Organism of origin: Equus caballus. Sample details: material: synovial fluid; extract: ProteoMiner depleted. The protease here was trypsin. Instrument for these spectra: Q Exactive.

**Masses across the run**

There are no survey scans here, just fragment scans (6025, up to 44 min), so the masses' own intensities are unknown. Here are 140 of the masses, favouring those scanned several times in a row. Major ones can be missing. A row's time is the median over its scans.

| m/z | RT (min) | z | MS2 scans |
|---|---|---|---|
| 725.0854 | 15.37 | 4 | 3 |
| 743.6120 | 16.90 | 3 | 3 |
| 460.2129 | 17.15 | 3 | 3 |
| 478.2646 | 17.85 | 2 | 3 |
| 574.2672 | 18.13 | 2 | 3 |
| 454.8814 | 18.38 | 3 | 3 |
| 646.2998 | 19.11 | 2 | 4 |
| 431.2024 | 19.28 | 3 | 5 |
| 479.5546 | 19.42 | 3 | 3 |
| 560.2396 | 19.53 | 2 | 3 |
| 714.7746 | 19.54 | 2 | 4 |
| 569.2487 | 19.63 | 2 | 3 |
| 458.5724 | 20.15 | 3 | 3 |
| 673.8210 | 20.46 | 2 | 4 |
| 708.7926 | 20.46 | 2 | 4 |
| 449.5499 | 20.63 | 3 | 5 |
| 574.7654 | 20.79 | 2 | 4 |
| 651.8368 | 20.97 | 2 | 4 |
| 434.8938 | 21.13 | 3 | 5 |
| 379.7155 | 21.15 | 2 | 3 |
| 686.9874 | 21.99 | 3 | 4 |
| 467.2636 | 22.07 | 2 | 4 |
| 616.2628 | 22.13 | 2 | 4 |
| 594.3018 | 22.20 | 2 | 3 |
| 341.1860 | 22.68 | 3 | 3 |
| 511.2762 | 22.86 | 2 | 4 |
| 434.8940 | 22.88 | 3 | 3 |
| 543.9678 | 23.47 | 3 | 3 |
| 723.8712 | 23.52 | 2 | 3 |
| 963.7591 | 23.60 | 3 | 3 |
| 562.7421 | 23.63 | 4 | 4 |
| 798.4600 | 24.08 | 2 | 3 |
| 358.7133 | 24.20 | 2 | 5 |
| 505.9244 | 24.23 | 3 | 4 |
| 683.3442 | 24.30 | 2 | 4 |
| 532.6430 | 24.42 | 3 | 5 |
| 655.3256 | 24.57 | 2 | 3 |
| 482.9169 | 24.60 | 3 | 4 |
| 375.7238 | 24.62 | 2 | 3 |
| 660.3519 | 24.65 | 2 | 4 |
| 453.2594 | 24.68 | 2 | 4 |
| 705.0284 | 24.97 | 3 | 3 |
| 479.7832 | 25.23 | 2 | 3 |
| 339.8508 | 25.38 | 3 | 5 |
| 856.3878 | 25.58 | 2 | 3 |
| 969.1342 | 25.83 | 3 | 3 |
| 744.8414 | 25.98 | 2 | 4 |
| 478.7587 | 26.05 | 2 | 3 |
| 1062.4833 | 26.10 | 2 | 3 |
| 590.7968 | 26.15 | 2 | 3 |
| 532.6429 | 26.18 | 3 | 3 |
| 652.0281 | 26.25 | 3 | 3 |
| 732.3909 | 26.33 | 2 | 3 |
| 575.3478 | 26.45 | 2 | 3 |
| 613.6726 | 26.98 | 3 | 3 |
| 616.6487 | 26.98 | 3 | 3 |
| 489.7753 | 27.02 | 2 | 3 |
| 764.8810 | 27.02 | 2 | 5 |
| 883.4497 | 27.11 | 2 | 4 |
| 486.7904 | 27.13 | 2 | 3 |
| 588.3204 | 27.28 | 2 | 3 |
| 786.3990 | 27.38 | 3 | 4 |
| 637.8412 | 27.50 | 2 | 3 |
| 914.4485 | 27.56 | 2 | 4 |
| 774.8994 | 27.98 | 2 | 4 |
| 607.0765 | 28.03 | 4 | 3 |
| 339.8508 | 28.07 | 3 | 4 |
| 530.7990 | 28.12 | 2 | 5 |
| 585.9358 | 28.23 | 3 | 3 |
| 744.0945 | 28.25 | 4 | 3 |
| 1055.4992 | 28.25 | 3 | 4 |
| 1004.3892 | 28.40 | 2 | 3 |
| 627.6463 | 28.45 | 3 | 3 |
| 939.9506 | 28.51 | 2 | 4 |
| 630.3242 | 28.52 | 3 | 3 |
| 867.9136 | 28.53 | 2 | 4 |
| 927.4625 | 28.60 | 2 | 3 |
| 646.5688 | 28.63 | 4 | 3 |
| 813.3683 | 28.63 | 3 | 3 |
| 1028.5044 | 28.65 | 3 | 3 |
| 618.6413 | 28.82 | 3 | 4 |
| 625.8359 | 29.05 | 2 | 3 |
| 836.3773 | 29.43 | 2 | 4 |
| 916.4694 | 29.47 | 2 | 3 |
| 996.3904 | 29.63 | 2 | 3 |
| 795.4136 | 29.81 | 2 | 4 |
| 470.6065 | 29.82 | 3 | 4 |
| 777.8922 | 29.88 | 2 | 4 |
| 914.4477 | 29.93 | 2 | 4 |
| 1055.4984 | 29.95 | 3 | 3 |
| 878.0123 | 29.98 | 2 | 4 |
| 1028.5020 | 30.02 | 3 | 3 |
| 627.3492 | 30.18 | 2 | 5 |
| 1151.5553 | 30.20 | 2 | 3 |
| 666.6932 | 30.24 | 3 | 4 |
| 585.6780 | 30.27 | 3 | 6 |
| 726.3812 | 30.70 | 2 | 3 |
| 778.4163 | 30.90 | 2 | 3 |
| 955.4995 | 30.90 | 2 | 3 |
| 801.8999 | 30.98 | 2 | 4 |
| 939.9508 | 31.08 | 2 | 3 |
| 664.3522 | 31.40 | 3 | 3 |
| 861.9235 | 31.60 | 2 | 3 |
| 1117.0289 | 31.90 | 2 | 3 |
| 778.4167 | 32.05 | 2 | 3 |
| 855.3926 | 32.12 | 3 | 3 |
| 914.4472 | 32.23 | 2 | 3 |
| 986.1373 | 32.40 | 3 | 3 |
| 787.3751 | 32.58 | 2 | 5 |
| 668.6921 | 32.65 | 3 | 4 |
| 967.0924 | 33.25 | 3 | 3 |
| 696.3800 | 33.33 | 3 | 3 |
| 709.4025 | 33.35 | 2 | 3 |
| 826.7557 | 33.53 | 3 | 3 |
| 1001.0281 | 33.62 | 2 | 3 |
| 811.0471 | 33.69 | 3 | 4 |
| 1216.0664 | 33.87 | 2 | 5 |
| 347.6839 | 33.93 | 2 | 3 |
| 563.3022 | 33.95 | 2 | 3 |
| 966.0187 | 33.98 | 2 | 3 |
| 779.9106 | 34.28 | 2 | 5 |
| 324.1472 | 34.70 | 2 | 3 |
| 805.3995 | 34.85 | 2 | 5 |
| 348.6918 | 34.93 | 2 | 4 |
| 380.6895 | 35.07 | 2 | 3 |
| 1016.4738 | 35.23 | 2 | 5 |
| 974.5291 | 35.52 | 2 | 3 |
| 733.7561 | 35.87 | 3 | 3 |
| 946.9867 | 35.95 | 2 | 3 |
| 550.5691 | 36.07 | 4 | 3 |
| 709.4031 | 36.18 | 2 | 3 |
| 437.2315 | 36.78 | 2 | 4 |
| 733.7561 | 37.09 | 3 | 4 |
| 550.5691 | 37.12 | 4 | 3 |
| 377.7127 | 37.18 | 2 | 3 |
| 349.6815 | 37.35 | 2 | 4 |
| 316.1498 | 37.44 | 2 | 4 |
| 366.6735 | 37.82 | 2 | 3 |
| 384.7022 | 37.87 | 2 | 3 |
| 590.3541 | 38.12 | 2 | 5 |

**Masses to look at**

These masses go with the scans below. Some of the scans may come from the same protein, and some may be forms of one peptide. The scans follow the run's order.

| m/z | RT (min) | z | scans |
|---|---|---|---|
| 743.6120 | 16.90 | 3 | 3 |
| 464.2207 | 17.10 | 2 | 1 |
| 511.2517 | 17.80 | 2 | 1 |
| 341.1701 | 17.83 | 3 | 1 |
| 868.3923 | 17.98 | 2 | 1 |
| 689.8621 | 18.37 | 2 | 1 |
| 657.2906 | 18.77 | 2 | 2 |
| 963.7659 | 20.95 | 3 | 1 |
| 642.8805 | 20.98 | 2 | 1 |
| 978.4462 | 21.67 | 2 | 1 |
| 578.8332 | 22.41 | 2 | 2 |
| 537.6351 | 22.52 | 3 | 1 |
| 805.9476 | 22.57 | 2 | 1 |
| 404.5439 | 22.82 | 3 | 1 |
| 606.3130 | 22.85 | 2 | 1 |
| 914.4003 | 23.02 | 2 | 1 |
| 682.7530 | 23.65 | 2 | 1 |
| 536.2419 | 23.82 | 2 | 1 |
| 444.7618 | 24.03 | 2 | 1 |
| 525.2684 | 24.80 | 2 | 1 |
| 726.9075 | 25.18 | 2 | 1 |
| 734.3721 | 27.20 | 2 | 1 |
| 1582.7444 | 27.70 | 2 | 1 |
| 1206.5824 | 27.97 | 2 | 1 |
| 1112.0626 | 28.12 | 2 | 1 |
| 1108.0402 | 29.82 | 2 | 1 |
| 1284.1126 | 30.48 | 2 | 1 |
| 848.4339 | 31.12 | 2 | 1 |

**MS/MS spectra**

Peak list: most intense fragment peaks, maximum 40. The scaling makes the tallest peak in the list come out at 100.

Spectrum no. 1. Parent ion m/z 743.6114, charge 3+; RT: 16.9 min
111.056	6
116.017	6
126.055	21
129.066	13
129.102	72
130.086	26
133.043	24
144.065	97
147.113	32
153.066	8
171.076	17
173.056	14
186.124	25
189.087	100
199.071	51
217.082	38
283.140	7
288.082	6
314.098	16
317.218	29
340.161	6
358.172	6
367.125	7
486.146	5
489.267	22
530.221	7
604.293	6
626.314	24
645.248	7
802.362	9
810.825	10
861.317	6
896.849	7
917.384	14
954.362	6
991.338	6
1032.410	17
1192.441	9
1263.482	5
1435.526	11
Fragment ions: y1 = 147.113, y3 = 317.218, y5 = 489.267, y6 = 604.293, b2 = 217.082, b9 = 861.317, y1-18 = 129.102, y1-17 = 130.086, b2-18 = 199.071, b3-18 = 314.098, b5-18 = 486.146, a2 = 189.087, internal-DG = 173.056, internal-GK = 186.124, internal-DGD = 288.082, internal-GDGK = 358.172, immonium C(cam) = 133.043
Match: DTDGDGKGDAC[+57.0215]DDDM[+57.0215]DGDGIK (10%); or DTDGDGKGDAC[+57.0215]DDD[+57.0215]MDGDGIK (10%); or DTDGDGKGDAC[+57.0215]D[+57.0215]DDMDGDGIK (10%); or DTDGDGKGDAC[+57.0215]DD[+57.0215]DMDGDGIK (10%); or none of these (60%)
The fragments leave the site open.

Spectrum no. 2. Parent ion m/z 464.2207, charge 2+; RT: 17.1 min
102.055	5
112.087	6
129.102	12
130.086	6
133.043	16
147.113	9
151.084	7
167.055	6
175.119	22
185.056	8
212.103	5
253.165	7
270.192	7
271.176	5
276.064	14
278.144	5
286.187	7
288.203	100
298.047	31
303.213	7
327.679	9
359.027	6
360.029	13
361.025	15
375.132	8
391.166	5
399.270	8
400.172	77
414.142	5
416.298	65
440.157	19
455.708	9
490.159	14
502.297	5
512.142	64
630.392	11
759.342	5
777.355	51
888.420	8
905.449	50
Fragment ions: y1 = 147.113, y2 = 303.213, y3 = 416.298, y5 = 630.392, b2 = 298.047, b4 = 512.142, b6^2+ = 391.166, y1-18 = 129.102, y1-17 = 130.086, y2-17 = 286.187, y3-17 = 399.270, a1 = 133.043, precursor-17^2+ = 455.708, immonium R-17 = 112.087
Match: C[+57.0215]DVDIRK and a sodium ion in place of a proton (+21.982 Da), position not fixed by the fragments (90%)

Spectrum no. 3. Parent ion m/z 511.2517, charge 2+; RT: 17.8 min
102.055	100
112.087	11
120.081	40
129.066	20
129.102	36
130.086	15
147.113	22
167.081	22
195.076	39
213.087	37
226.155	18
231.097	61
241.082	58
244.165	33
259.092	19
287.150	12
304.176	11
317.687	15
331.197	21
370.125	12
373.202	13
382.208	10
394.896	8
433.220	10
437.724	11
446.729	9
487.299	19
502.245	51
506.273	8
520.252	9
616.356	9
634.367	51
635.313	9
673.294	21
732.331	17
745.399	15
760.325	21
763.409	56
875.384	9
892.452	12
Fragment ions: y1 = 147.113, y2 = 244.165, y3 = 331.197, y4 = 487.299, y5 = 634.367, y5^2+ = 317.687, y6 = 763.409, y6^2+ = 382.208, y7 = 892.452, y7^2+ = 446.729, b2 = 259.092, b7 = 875.384, y1-18 = 129.102, y1-17 = 130.086, y2-18 = 226.155, y5-18 = 616.356, y6-18 = 745.399, y6-18^2+ = 373.202, y7-18^2+ = 437.724, b2-18 = 241.082, b3-18 = 370.125, b5-18 = 673.294, b6-18 = 760.325, a1 = 102.055, a2 = 231.097, precursor-18^2+ = 502.245, internal-FR = 304.176, internal-EFR = 433.220, internal-EFRS = 520.252, immonium R-17 = 112.087, immonium F = 120.081
Match: EEEFRSPK (99%)

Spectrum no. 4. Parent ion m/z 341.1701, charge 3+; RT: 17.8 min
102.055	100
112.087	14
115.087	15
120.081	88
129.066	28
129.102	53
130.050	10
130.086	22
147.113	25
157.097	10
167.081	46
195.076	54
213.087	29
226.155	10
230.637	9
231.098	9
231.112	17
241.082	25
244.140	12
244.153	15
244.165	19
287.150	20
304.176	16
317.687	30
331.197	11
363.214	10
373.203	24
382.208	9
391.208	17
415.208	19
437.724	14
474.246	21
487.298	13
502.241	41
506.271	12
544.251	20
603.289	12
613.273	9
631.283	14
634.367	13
Same neutral mass as scan 3, in a different charge state and at about the same time. The peaks in common include that scan's y1, y2, y3, y4, y5, y5^2+ and y6^2+.
Fragment ions: y1 = 147.113, y2 = 244.165, y3 = 331.197, y4 = 487.298, y4^2+ = 244.153, y5 = 634.367, y5^2+ = 317.687, y6^2+ = 382.208, y1-18 = 129.102, y1-17 = 130.086, y2-18 = 226.155, y3-18^2+ = 157.097, y6-18^2+ = 373.203, y7-18^2+ = 437.724, b2-18 = 241.082, a1 = 102.055, a2 = 231.098, internal-RS = 244.140, internal-FR = 304.176, internal-FRS = 391.208, immonium R-17 = 112.087, immonium F = 120.081
Match: EEEFRSPK (99%)

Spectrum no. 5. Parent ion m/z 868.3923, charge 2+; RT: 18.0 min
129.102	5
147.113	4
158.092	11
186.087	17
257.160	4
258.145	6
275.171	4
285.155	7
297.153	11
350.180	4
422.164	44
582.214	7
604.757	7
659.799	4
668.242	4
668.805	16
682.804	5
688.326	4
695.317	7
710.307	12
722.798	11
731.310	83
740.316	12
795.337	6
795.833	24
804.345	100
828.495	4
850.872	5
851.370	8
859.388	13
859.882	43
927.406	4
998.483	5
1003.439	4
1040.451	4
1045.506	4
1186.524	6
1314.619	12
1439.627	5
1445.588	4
Fragment ions: y1 = 147.113, y2 = 275.171, y6 = 688.326, y11 = 1314.619, b2 = 186.087, b3 = 285.155, b4 = 422.164, b13^2+ = 731.310, b14^2+ = 795.337, y1-18 = 129.102, y2-17 = 258.145, b13-17^2+ = 722.798, a2 = 158.092, a3 = 257.160, precursor-18^2+ = 859.388, precursor-17^2+ = 859.882
Match: NAVDNC[+57.0215]PRVPNSDQK + a sodium ion in place of a proton (+21.982 Da) (site open) (40%); or none of these (60%)

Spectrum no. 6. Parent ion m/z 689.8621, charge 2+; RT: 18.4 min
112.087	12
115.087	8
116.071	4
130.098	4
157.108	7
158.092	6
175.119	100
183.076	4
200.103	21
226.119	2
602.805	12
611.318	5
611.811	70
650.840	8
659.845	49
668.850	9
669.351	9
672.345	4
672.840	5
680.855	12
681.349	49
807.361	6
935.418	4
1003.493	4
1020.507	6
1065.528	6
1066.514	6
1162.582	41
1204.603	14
Fragment ions: y1 = 175.119, b2 = 200.103, b8 = 807.361, b9 = 935.418, b11 = 1204.603, b11^2+ = 602.805, y1-18 = 157.108, y1-17 = 158.092, b2-17 = 183.076, precursor-18^2+ = 680.855, precursor-17^2+ = 681.349, immonium R-17 = 112.087
Match: AQVSAQAEQLRR with a sodium ion in place of a proton (+21.982 Da) (unlocalised) (40%); or none of these (60%)

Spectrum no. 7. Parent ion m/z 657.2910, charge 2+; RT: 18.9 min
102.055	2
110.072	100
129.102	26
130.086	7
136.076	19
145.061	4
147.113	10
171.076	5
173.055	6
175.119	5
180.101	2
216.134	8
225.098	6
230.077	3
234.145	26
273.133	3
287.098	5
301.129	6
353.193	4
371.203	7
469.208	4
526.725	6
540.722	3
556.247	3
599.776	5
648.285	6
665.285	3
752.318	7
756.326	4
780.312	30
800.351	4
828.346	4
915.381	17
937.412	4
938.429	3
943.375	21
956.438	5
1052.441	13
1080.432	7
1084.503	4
Fragment ions: y1 = 147.113, y2 = 234.145, y3 = 371.203, y6 = 756.326, y8 = 956.438, y10 = 1084.503, y12^2+ = 599.776, b2 = 173.055, b3 = 230.077, b4 = 287.098, b9 = 780.312, b10 = 943.375, b11 = 1080.432, b11^2+ = 540.722, y1-18 = 129.102, y1-17 = 130.086, y2-18 = 216.134, y3-18 = 353.193, y8-18 = 938.429, a2 = 145.061, a9 = 752.318, a10 = 915.381, a11 = 1052.441, precursor-18^2+ = 648.285, internal-HS = 225.098, internal-YH-28 = 273.133, internal-YH = 301.129, immonium H = 110.072, immonium Y = 136.076
Match: DGGGASLAEYHSK, carrying a sodium ion in place of a proton (+21.982 Da) at an undetermined site (90%)

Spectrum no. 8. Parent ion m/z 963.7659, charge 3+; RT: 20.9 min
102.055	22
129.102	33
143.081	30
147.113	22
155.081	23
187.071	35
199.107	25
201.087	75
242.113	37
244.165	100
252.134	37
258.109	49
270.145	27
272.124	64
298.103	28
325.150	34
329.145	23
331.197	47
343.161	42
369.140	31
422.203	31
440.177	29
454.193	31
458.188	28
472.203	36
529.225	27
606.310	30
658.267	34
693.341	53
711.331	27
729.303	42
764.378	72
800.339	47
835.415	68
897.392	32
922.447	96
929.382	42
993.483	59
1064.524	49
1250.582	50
Fragment ions: y1 = 147.113, y2 = 244.165, y3 = 331.197, y6 = 606.310, y7 = 693.341, y8 = 764.378, y9 = 835.415, y10 = 922.447, y11 = 993.483, y12 = 1064.524, y14 = 1250.582, b2 = 201.087, b3 = 272.124, b4 = 343.161, b5 = 472.203, b6 = 529.225, b7 = 658.267, b8 = 729.303, b9 = 800.339, b10 = 929.382, y1-18 = 129.102, b4-18 = 325.150, b5-18 = 454.193, a1 = 102.055, internal-AA = 143.081, internal-PG = 155.081, internal-EG = 187.071, internal-PT = 199.107, internal-PGS = 242.113, internal-PTA-18 = 252.134, internal-AEG = 258.109, internal-PTA = 270.145, internal-AAEG = 329.145
Match: EAAAEGEAAEPGSPTAAEGEAASAASSTSSPK (99%)

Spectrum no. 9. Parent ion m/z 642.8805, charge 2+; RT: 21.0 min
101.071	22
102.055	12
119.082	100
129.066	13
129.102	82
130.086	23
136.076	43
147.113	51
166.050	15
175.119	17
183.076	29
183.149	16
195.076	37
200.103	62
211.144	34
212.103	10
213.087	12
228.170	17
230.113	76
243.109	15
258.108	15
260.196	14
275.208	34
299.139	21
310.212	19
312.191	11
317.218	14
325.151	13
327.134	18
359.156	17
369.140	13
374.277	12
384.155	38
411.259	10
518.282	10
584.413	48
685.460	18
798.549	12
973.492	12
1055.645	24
Fragment ions: y1 = 147.113, y2 = 275.208, y3 = 374.277, y5 = 584.413, y6 = 685.460, y7 = 798.549, y9 = 1055.645, b2 = 230.113, b3 = 359.156, y1-18 = 129.102, y1-17 = 130.086, b2-18 = 212.103, b2-17 = 213.087, internal-PLV = 310.212, internal-LTP = 312.191, internal-TPLV = 411.259, immonium Q = 101.071, immonium E = 102.055
Match: TQEQLTPLVKK (99%)

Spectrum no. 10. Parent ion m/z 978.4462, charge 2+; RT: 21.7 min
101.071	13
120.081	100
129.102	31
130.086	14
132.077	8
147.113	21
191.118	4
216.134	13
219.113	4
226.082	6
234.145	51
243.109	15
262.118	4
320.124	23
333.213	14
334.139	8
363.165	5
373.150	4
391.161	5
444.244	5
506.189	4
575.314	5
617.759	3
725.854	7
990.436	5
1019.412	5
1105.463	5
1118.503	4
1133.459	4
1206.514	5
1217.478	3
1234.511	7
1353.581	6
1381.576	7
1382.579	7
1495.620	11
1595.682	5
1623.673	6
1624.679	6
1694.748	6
Fragment ions: y1 = 147.113, y2 = 234.145, y3 = 333.213, y5 = 575.314, y13^2+ = 725.854, b3 = 320.124, b4 = 391.161, b5 = 506.189, b10 = 1019.412, b11 = 1133.459, b12 = 1234.511, b12^2+ = 617.759, b13 = 1381.576, b14 = 1495.620, b15 = 1623.673, y1-18 = 129.102, y1-17 = 130.086, y2-18 = 216.134, y4-17 = 444.244, b4-18 = 373.150, b12-17 = 1217.478, a4 = 363.165, a11 = 1105.463, a12 = 1206.514, a13 = 1353.581, a15 = 1595.682, internal-FA-28 = 191.118, internal-FA = 219.113, internal-NQ = 243.109, internal-FN = 262.118, internal-DFA = 334.139, immonium Q = 101.071, immonium F = 120.081, b13 isotope = 1382.579, b15 isotope = 1624.679
Match: GDFADAGNRDNTFNQVSK (99%)

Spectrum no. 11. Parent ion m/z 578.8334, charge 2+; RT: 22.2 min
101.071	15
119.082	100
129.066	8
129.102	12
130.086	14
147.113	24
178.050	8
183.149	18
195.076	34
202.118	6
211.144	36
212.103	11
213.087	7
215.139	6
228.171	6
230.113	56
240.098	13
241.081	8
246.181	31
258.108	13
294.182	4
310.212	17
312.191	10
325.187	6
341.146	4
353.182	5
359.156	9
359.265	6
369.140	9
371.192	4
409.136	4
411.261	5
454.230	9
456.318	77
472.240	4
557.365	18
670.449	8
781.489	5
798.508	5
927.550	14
Against scan 9, this peptide measures about 128.09 Da lighter. Recurring here: scan 9's b2, b3 and y1. Shifted by that mass: scan 9's y3 to 246.181 (y2 here), y5 to 456.318 (y4 here), y6 to 557.365 (y5 here), y7 to 670.449 (y6 here), y9 to 927.550 (y8 here).
Fragment ions: y1 = 147.113, y2 = 246.181, y3 = 359.265, y4 = 456.318, y5 = 557.365, y6 = 670.449, y7 = 798.508, y8 = 927.550, b2 = 230.113, b3 = 359.156, y1-18 = 129.102, y1-17 = 130.086, y2-18 = 228.171, y7-17 = 781.489, b2-18 = 212.103, b2-17 = 213.087, b3-18 = 341.146, a2 = 202.118, internal-PL-28 = 183.149, internal-PL = 211.144, internal-LT = 215.139, internal-QE-18 = 240.098, internal-QE = 258.108, internal-LTP-18 = 294.182, internal-PLV = 310.212, internal-LTP = 312.191, internal-EQL-18 = 353.182, internal-EQL = 371.192, internal-TPLV = 411.261, internal-EQLT = 472.240, immonium Q = 101.071
Match: TQEQLTPLVK (99%)

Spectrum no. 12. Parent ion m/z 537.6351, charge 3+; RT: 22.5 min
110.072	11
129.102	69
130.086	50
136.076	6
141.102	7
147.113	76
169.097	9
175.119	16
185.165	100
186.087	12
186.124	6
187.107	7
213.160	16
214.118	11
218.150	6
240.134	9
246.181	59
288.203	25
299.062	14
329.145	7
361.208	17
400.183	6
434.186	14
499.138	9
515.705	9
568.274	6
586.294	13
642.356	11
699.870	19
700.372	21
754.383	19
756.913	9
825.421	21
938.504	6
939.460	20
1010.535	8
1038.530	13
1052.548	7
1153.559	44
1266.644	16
Fragment ions: y1 = 147.113, y2 = 246.181, y3 = 361.208, y13^2+ = 642.356, y14^2+ = 699.870, b2 = 213.160, y1-18 = 129.102, y1-17 = 130.086, a2 = 185.165, internal-PA-28 = 141.102, internal-PA = 169.097, internal-AN = 186.087, internal-NV-28 = 186.124, internal-NV = 214.118, internal-PAA = 240.134, internal-NVD = 329.145, internal-ANVD = 400.183, internal-PAANVD = 568.274, y14^2+ isotope = 700.372
Match: VLDAVRGSPAANVDVK (90%)

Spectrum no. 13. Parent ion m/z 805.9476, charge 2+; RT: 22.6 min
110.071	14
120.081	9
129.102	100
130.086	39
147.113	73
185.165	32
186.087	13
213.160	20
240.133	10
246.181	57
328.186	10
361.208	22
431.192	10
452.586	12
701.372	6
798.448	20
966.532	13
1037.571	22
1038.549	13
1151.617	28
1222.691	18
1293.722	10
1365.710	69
Same neutral mass as scan 12, at another charge and at about the same time. Shared peaks include scan 12's b2, y1, y2 and y3.
Fragment ions: y1 = 147.113, y2 = 246.181, y3 = 361.208, b2 = 213.160, b3 = 328.186, b8 = 798.448, b10 = 966.532, b11 = 1037.571, b12 = 1151.617, b14 = 1365.710, y1-18 = 129.102, y1-17 = 130.086, a2 = 185.165, internal-AN = 186.087, internal-PAA = 240.133
Match: VLDAVRGSPAANVDVK (99%)

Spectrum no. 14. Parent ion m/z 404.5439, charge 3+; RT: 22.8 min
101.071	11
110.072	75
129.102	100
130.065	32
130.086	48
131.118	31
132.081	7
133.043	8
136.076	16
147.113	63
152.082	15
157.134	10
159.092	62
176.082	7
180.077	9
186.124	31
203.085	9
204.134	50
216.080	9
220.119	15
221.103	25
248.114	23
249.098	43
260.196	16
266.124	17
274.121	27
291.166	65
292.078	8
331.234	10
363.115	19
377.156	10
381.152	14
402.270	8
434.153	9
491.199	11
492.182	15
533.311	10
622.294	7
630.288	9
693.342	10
Fragment ions: y1 = 147.113, y2 = 204.134, y3 = 291.166, b5 = 622.294, y1-18 = 129.102, y1-17 = 130.086, y2-18 = 186.124, internal-HQD = 381.152, immonium Q = 101.071, immonium H = 110.072, immonium W = 159.092
Match: IQHQDWLSGK (90%)

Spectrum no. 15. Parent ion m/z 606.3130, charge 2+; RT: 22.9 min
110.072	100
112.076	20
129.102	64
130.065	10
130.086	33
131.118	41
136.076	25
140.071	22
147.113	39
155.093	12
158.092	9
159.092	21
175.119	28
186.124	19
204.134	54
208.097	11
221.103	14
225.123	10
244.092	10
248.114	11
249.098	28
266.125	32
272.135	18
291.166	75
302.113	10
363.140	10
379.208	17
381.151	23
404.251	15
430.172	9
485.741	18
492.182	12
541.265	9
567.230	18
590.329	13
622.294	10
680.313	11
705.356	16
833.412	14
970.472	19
Same neutral mass as scan 14, at another charge and at about the same time. Recurring here: that scan's b5, y1, y2 and y3.
Fragment ions: y1 = 147.113, y2 = 204.134, y3 = 291.166, y4 = 404.251, y5 = 590.329, y6 = 705.356, y7 = 833.412, y8 = 970.472, y8^2+ = 485.741, b3 = 379.208, b5 = 622.294, y1-18 = 129.102, y1-17 = 130.086, y2-18 = 186.124, b2-17 = 225.123, internal-QD = 244.092, internal-QH = 266.125, internal-DW = 302.113, internal-HQD = 381.151, internal-QDW = 430.172, internal-HQDW = 567.230, immonium H = 110.072, immonium W = 159.092
Match: IQHQDWLSGK (99%)

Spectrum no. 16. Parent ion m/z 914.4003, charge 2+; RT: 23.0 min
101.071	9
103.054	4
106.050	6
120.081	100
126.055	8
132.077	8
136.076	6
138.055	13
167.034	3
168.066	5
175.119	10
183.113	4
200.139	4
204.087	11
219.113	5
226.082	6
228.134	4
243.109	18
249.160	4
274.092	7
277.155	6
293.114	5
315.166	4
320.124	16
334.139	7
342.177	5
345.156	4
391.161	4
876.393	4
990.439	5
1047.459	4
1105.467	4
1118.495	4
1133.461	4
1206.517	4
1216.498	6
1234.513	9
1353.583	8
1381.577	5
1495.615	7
Relative to scan 10, the neutral mass is about 128.09 Da lighter. Shared peaks include scan 10's b3, b4, b11, b12, b13 and b14. Shifted by that mass: scan 10's y2 to 106.050 (y1 here).
Fragment ions: y1 = 106.050, b3 = 320.124, b4 = 391.161, b11 = 1133.461, b12 = 1234.513, b13 = 1381.577, b14 = 1495.615, y3-18 = 315.166, b12-18 = 1216.498, a11 = 1105.467, a12 = 1206.517, a13 = 1353.583, internal-QV-28 = 200.139, internal-FA = 219.113, internal-QV = 228.134, internal-NQ = 243.109, internal-DFA = 334.139, internal-NQV = 342.177, immonium Q = 101.071, immonium F = 120.081
Match: GDFADAGNRDNTFNQVS (90%)

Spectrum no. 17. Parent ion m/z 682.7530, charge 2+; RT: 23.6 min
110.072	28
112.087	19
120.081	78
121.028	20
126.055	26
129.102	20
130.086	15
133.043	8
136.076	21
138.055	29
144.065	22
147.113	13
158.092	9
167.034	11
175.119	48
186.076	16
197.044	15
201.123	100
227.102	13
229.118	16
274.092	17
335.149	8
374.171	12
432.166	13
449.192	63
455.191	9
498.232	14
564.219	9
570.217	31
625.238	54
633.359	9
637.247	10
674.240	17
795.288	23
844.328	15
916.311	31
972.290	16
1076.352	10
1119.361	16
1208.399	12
Fragment ions: y1 = 175.119, y2 = 335.149, y3 = 449.192, y4 = 564.219, y6 = 795.288, y10^2+ = 625.238, b2 = 229.118, b5 = 570.217, b8 = 916.311, y1-17 = 158.092, y3-17 = 432.166, y8-17 = 972.290, y9-17 = 1119.361, a2 = 201.123, precursor-17^2+ = 674.240, internal-IFGD[+21.9819] = 455.191, immonium R-17 = 112.087, immonium F = 120.081, immonium C(cam) = 133.043
Match: DIFGDAC[+57.0215]DNC[+57.0215]R with a sodium ion in place of a proton (+21.982 Da) (unlocalised) (90%)

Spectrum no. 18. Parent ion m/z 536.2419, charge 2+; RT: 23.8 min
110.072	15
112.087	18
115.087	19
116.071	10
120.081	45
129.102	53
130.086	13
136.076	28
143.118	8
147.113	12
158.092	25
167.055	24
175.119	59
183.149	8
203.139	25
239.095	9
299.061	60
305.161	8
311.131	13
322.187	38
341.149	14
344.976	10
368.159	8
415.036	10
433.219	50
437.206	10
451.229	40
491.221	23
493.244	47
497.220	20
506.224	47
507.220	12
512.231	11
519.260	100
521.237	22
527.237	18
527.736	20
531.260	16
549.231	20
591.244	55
Fragment ions: none made
Match: unknown

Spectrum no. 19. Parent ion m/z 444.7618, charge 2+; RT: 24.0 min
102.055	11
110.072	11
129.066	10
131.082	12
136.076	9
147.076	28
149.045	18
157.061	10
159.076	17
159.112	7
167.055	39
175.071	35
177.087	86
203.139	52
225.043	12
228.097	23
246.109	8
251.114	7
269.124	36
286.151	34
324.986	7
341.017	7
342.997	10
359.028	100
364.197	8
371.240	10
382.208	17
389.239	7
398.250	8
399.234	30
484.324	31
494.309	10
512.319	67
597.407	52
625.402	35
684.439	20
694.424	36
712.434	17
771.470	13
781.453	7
Fragment ions: y2 = 177.087, b2 = 286.151, b3 = 399.234, b4 = 512.319, b5 = 625.402, b6 = 712.434, y2-18 = 159.076, y3-18 = 246.109, b2-17 = 269.124, b3-17 = 382.208, b4-18 = 494.309, b6-18 = 694.424, b7-18 = 781.453, a1 = 102.055, a3 = 371.240, a4 = 484.324, a5 = 597.407, a6 = 684.439, internal-SS-28 = 147.076, internal-SS-18 = 157.061, internal-SS = 175.071
Match: ERILLSSA (99%)

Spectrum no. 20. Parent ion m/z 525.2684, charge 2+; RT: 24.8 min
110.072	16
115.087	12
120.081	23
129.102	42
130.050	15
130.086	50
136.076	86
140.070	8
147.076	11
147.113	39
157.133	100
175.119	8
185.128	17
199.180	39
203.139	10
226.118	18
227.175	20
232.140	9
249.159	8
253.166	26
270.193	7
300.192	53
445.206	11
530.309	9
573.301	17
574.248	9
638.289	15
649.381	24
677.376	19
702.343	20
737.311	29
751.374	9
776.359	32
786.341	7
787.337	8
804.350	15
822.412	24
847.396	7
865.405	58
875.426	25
Fragment ions: y1 = 147.113, y6 = 702.343, y7 = 865.405, b2 = 185.128, b7 = 804.350, y1-18 = 129.102, y1-17 = 130.086, y7-18 = 847.396, b7-18 = 786.341, a2 = 157.133, a7 = 776.359, immonium F = 120.081, immonium Y = 136.076
Match: ALYEGFTVK with a sodium ion in place of a proton (+21.982 Da); the site is not settled (90%)

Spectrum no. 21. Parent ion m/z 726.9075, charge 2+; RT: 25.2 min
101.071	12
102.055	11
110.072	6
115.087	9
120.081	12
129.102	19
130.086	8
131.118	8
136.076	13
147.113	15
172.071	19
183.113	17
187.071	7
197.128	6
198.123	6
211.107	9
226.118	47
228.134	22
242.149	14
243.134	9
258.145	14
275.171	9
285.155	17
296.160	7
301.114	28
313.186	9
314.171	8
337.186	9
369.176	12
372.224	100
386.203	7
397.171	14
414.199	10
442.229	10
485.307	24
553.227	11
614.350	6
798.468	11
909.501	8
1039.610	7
Fragment ions: y1 = 147.113, y2 = 275.171, y3 = 372.224, y4 = 485.307, y5 = 614.350, y7 = 798.468, y9 = 1039.610, b2 = 228.134, b3 = 285.155, b4 = 414.199, y1-18 = 129.102, y1-17 = 130.086, y2-17 = 258.145, y8-17 = 909.501, b2-17 = 211.107, b4-17 = 397.171, a4 = 386.203, internal-NG = 172.071, internal-GE = 187.071, internal-PQ-28 = 198.123, internal-PQ = 226.118, internal-IQ = 242.149, internal-EI = 243.134, internal-ALE-18 = 296.160, internal-NGE = 301.114, internal-IQA = 313.186, internal-ALE = 314.171, internal-EIQA = 442.229, immonium Q = 101.071, immonium E = 102.055
Match: INGEIQALELPQK (99%)

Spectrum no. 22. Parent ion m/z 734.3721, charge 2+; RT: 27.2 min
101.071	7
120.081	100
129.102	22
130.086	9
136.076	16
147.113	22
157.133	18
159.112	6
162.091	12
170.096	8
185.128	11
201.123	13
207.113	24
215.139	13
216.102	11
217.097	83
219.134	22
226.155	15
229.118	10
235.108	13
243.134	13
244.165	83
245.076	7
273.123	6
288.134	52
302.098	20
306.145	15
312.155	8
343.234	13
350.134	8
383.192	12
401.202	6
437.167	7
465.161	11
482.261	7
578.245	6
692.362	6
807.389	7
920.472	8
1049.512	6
Fragment ions: none made
Match: no reliable match

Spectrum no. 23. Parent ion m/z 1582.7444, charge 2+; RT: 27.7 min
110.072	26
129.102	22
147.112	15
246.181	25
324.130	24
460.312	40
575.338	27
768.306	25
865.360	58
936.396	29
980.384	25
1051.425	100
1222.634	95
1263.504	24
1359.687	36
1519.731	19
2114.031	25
Fragment ions: y1 = 147.112, y2 = 246.181, y4 = 460.312, y5 = 575.338, y12 = 1359.687, y13 = 1519.731, b9 = 865.360, b10 = 936.396, b11 = 1051.425, b13 = 1263.504, y1-18 = 129.102, internal-HAD = 324.130, immonium H = 110.072
Match: APDAGGC[+57.0215]VHADPDLGVLC[+57.0215]PTGC[+57.0215]QLQDTLVK (90%)

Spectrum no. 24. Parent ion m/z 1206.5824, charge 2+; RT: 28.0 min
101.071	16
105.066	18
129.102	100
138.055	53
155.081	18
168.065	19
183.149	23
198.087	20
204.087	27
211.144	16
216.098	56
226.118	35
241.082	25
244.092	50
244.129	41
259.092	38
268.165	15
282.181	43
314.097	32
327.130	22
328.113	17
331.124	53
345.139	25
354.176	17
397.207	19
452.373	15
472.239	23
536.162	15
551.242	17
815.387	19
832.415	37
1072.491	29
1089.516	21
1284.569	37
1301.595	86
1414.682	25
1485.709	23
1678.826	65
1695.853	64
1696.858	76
Fragment ions: y5 = 551.242, y8 = 832.415, y10 = 1089.516, y12 = 1301.595, y13 = 1414.682, y14 = 1485.709, y16 = 1695.853, b2 = 259.092, y8-17 = 815.387, y10-17 = 1072.491, y12-17 = 1284.569, y16-17 = 1678.826, b2-18 = 241.082, b3-18 = 328.113, internal-LGP = 268.165, internal-PLA = 282.181, internal-ESQ-18 = 327.130, internal-SQD = 331.124, internal-ESQ = 345.139, internal-ALPD = 397.207, immonium Q = 101.071, y16 isotope = 1696.858
Match: EESQDKPLALPDQEPALGPLEN + a sodium ion in place of a proton (+21.982 Da) (site open) (40%); or none of these (60%)

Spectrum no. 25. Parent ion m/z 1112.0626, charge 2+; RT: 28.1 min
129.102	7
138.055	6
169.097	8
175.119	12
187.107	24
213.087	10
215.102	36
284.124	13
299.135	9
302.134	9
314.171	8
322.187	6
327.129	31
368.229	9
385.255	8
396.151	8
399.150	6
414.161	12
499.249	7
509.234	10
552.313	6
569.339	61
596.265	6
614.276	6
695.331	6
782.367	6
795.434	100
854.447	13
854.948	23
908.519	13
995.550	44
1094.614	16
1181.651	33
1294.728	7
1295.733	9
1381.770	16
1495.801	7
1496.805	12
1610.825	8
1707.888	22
Fragment ions: y1 = 175.119, y3 = 385.255, y5 = 569.339, y7 = 795.434, y8 = 908.519, y9 = 995.550, y10 = 1094.614, y11 = 1181.651, y12 = 1294.728, y13 = 1381.770, y14 = 1495.801, y15 = 1610.825, y16 = 1707.888, y16^2+ = 854.447, b2 = 215.102, b3 = 314.171, y3-17 = 368.229, y5-17 = 552.313, a2 = 187.107, internal-DP = 213.087, internal-DVS-18 = 284.124, internal-DVS = 302.134, internal-PDN = 327.129, internal-PDNS = 414.161, internal-PDNSLS = 614.276, y16^2+ isotope = 854.948, y12 isotope = 1295.733, y14 isotope = 1496.805
Match: VDVSDPDNSLSVSIPEPSPLR (99%)

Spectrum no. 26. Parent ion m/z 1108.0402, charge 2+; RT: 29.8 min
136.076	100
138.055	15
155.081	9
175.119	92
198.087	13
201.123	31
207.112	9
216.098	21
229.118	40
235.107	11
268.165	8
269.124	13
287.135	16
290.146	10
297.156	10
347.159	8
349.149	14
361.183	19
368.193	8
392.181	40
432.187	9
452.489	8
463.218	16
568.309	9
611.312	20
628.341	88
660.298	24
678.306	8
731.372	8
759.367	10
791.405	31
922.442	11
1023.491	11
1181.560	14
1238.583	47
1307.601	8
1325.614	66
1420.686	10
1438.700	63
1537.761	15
Fragment ions: y1 = 175.119, y2 = 290.146, y3 = 361.183, y6 = 628.341, y7 = 791.405, y8 = 922.442, y9 = 1023.491, y11 = 1181.560, y12 = 1238.583, y13 = 1325.614, y14 = 1438.700, y15 = 1537.761, b2 = 229.118, b3 = 392.181, b4 = 463.218, b6 = 678.306, y6-17 = 611.312, y13-18 = 1307.601, y14-18 = 1420.686, b6-18 = 660.298, b7-18 = 759.367, a2 = 201.123, internal-PG = 155.081, internal-NT-18 = 198.087, internal-YA-28 = 207.112, internal-NT = 216.098, internal-YA = 235.107, internal-PGI = 268.165, internal-ANT-18 = 269.124, internal-ANT = 287.135, internal-YAN = 349.149, immonium Y = 136.076
Match: DLYANTVLSGGTTMYPGIADR (99%)

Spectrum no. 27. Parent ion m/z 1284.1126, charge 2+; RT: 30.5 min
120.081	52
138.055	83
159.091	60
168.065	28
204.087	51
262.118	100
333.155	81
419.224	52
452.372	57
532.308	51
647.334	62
Fragment ions: y4 = 419.224, y5 = 532.308, y6 = 647.334, b2 = 262.118, b3 = 333.155, immonium F = 120.081, immonium W = 159.091
Match: FNAWTAQSNSASEWLQVDLGSQK (60%); or none of these (40%)

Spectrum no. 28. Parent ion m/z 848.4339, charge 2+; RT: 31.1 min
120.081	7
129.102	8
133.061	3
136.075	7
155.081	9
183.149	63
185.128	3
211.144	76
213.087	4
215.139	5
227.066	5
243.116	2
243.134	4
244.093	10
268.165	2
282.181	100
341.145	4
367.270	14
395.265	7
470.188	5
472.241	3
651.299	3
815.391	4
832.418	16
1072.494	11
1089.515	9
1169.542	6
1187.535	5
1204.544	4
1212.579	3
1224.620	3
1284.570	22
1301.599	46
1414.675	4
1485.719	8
Fragment ions: none made
Match: no confident match

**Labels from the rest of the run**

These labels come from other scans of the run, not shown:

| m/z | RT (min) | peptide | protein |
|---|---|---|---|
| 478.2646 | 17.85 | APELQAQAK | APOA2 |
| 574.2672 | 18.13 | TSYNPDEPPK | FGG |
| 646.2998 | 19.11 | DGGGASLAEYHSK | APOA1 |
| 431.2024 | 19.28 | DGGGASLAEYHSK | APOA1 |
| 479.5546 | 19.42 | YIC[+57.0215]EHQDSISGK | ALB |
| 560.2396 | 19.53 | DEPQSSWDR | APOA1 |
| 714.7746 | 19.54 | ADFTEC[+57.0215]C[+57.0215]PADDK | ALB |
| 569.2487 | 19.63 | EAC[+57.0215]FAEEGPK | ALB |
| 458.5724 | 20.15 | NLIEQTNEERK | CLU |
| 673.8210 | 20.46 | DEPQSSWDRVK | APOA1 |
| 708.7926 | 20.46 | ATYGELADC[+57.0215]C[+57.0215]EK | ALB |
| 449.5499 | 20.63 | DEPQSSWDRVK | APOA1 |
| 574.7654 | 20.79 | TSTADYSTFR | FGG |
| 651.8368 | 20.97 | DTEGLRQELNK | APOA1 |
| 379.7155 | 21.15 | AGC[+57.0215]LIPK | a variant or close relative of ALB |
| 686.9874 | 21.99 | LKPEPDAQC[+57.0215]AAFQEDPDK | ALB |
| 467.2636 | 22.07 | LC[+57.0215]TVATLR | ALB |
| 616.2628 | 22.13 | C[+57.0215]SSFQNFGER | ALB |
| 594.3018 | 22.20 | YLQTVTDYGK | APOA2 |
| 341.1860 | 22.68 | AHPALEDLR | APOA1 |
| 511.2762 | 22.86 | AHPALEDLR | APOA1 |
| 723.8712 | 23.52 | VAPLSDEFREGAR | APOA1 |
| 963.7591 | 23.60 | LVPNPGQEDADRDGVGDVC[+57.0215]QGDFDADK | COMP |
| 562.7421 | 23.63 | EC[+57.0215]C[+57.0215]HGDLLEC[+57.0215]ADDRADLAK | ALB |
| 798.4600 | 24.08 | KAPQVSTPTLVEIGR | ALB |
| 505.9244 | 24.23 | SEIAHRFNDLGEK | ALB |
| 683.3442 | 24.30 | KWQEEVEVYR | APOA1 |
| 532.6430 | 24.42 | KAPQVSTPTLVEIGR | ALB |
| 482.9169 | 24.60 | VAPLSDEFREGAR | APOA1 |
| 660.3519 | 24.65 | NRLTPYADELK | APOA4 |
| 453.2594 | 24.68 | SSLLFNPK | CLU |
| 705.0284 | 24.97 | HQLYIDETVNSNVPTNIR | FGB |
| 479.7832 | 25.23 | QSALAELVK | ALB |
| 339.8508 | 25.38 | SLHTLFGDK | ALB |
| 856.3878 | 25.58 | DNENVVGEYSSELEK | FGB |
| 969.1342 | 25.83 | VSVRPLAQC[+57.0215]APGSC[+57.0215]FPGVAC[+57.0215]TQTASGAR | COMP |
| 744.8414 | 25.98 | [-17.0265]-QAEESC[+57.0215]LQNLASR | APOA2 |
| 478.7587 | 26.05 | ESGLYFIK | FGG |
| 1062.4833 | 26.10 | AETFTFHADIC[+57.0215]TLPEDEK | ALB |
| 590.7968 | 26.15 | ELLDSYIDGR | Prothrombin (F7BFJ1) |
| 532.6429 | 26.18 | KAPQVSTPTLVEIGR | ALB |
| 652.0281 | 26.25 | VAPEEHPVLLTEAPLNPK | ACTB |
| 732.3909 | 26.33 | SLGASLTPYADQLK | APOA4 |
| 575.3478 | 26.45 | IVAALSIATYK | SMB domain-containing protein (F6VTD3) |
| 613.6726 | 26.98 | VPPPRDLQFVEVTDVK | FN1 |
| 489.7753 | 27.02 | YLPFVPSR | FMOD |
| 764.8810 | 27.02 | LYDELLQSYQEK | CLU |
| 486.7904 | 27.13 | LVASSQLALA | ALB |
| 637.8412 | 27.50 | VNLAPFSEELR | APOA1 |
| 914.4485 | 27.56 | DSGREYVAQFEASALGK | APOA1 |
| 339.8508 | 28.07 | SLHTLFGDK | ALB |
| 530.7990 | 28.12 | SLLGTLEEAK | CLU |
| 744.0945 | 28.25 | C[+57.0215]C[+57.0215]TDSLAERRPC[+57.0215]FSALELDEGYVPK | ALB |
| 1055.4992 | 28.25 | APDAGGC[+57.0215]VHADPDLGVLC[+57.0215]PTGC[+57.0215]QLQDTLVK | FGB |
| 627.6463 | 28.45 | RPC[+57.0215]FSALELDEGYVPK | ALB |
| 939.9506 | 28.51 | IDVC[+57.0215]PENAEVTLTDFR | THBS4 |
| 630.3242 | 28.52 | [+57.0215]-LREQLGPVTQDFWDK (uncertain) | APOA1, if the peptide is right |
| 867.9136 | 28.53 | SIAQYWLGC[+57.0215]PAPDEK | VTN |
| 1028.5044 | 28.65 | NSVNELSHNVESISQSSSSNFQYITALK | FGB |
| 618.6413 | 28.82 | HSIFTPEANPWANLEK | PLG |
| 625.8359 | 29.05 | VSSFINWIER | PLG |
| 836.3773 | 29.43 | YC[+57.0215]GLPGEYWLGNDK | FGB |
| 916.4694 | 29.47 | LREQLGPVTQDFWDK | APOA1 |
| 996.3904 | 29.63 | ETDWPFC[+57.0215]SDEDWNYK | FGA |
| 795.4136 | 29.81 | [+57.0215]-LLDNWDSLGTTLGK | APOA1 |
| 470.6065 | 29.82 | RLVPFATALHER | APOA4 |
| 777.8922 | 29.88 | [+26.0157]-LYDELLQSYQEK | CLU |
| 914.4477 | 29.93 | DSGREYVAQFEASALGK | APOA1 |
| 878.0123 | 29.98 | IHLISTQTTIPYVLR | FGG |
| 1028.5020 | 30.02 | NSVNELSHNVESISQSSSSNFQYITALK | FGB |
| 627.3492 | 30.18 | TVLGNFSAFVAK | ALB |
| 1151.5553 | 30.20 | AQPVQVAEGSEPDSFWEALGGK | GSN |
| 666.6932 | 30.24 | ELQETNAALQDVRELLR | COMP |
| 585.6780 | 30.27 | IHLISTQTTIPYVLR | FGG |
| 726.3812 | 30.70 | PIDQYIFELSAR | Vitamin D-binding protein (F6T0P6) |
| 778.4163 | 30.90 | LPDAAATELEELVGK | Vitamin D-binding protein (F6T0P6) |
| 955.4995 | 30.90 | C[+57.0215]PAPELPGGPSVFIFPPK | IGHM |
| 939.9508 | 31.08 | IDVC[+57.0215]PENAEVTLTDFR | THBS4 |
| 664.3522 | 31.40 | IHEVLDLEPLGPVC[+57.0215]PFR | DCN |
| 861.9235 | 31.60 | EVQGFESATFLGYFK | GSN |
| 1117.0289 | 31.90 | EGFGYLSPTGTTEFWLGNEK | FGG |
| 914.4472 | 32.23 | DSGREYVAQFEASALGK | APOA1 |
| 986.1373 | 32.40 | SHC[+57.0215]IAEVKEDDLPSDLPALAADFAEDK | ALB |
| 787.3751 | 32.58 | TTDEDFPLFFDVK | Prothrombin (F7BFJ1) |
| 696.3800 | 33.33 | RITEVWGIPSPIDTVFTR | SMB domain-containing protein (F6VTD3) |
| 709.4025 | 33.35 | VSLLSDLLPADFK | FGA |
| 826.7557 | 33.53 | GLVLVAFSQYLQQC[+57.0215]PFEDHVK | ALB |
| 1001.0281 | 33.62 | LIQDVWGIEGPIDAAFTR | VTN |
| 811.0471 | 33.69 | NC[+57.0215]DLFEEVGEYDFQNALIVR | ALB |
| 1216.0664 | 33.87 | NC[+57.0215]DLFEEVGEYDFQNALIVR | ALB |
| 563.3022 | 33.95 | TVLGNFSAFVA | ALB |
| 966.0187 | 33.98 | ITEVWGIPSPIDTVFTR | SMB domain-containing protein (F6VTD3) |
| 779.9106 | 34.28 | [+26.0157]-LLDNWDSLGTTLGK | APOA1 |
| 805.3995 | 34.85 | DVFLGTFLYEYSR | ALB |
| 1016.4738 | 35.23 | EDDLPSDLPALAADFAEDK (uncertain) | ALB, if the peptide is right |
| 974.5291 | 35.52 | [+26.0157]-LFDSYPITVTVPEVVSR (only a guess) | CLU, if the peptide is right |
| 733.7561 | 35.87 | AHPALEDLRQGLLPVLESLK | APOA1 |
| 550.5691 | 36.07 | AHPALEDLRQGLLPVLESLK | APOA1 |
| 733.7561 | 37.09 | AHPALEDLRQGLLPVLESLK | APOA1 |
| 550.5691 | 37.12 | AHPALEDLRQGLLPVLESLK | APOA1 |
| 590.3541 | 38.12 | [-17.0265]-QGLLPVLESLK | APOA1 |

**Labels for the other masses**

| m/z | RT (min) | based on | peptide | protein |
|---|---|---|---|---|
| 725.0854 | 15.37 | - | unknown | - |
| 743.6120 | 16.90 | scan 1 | DTDGDGKGDAC[+57.0215]DDDM[+57.0215]DGDGIK (only a guess) | THBS4, if the peptide is right |
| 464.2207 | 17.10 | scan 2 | C[+57.0215]DVDIRK + a sodium ion in place of a proton (+21.982 Da) (site open) | ACTB |
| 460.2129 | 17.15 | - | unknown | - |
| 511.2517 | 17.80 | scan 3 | EEEFRSPK | ITIH4 |
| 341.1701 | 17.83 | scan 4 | EEEFRSPK | ITIH4 |
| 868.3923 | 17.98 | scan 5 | NAVDNC[+57.0215]PRVPNSDQK + a sodium ion in place of a proton (+21.982 Da) (site open) (only a guess) | COMP, if the peptide is right |
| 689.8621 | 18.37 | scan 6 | AQVSAQAEQLRR and a sodium ion in place of a proton (+21.982 Da), position not fixed by the fragments (only a guess) | APOA4, if the peptide is right |
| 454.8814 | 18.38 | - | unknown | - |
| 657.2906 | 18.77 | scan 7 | DGGGASLAEYHSK with a sodium ion in place of a proton (+21.982 Da) (unlocalised) | APOA1 |
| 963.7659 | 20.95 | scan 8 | EAAAEGEAAEPGSPTAAEGEAASAASSTSSPK | MARCKS |
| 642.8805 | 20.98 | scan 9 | TQEQLTPLVKK | APOA2 |
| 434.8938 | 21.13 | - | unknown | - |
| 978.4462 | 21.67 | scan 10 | GDFADAGNRDNTFNQVSK | FGA |
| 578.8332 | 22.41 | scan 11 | TQEQLTPLVK | APOA2 |
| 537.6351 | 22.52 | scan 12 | VLDAVRGSPAANVDVK | TTR |
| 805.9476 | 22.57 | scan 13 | VLDAVRGSPAANVDVK | TTR |
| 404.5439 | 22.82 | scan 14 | IQHQDWLSGK | IGHM |
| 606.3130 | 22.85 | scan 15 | IQHQDWLSGK | IGHM |
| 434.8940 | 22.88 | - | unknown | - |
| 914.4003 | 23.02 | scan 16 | GDFADAGNRDNTFNQVS | FGA |
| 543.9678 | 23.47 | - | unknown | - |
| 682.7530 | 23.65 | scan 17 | DIFGDAC[+57.0215]DNC[+57.0215]R with a sodium ion in place of a proton (+21.982 Da); the site is not settled | THBS4 |
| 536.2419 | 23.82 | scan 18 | unknown | - |
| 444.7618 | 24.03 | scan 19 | ERILLSSA | ALB |
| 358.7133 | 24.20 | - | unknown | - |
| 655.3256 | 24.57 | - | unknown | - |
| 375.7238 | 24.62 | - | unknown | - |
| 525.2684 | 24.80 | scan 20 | ALYEGFTVK plus a sodium ion in place of a proton (+21.982 Da), site not determined | FGB |
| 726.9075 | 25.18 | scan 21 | INGEIQALELPQK | APOB |
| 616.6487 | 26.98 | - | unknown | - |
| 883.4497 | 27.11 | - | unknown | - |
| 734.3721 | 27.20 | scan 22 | unknown | - |
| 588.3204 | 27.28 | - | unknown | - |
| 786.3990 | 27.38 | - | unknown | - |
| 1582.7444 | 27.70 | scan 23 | APDAGGC[+57.0215]VHADPDLGVLC[+57.0215]PTGC[+57.0215]QLQDTLVK | FGB |
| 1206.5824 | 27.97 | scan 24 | EESQDKPLALPDQEPALGPLEN plus a sodium ion in place of a proton (+21.982 Da), site not determined (only a guess) | APOA4, if the peptide is right |
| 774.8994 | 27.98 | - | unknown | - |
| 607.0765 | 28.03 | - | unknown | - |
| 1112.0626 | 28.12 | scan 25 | VDVSDPDNSLSVSIPEPSPLR | ACAN |
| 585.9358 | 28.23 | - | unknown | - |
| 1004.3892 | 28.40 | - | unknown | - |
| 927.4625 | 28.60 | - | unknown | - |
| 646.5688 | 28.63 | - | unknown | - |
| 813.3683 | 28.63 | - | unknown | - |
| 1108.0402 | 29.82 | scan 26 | DLYANTVLSGGTTMYPGIADR | ACTB |
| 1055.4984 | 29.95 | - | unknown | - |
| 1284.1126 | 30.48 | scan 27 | FNAWTAQSNSASEWLQVDLGSQK (uncertain) | MFGE8, if the peptide is right |
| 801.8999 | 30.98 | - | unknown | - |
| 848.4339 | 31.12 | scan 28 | unknown | - |
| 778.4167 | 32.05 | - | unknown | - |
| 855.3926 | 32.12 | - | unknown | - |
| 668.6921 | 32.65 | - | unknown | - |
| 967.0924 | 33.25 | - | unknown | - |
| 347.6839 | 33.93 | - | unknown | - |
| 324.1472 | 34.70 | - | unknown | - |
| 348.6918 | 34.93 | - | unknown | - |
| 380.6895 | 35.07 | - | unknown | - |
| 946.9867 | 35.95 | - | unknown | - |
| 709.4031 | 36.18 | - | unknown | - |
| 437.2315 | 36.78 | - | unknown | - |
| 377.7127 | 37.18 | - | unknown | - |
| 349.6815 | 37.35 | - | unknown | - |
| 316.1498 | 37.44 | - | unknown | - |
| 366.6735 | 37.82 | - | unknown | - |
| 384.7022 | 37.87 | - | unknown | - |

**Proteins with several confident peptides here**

- Scans 2 and 26: 2 peptides of Actin, cytoplasmic 1 (ACTB, P60708). These scans cover residues 285-312 of its 375 residues.
- Scans 9 and 11: 2 peptides of Apolipoprotein A-II (APOA2, P83704). These scans cover residues 45-55 of its 76 residues.
- Scans 10 and 16: 2 peptides of Fibrinogen alpha chain (FGA, A0A3Q2HTG2). These scans cover residues 112-129 of its 733 residues.
- Scans 20 and 23: 2 peptides of Fibrinogen beta chain (FGB, F6PH38). These scans cover residues 93-122 and 358-366 of its 495 residues.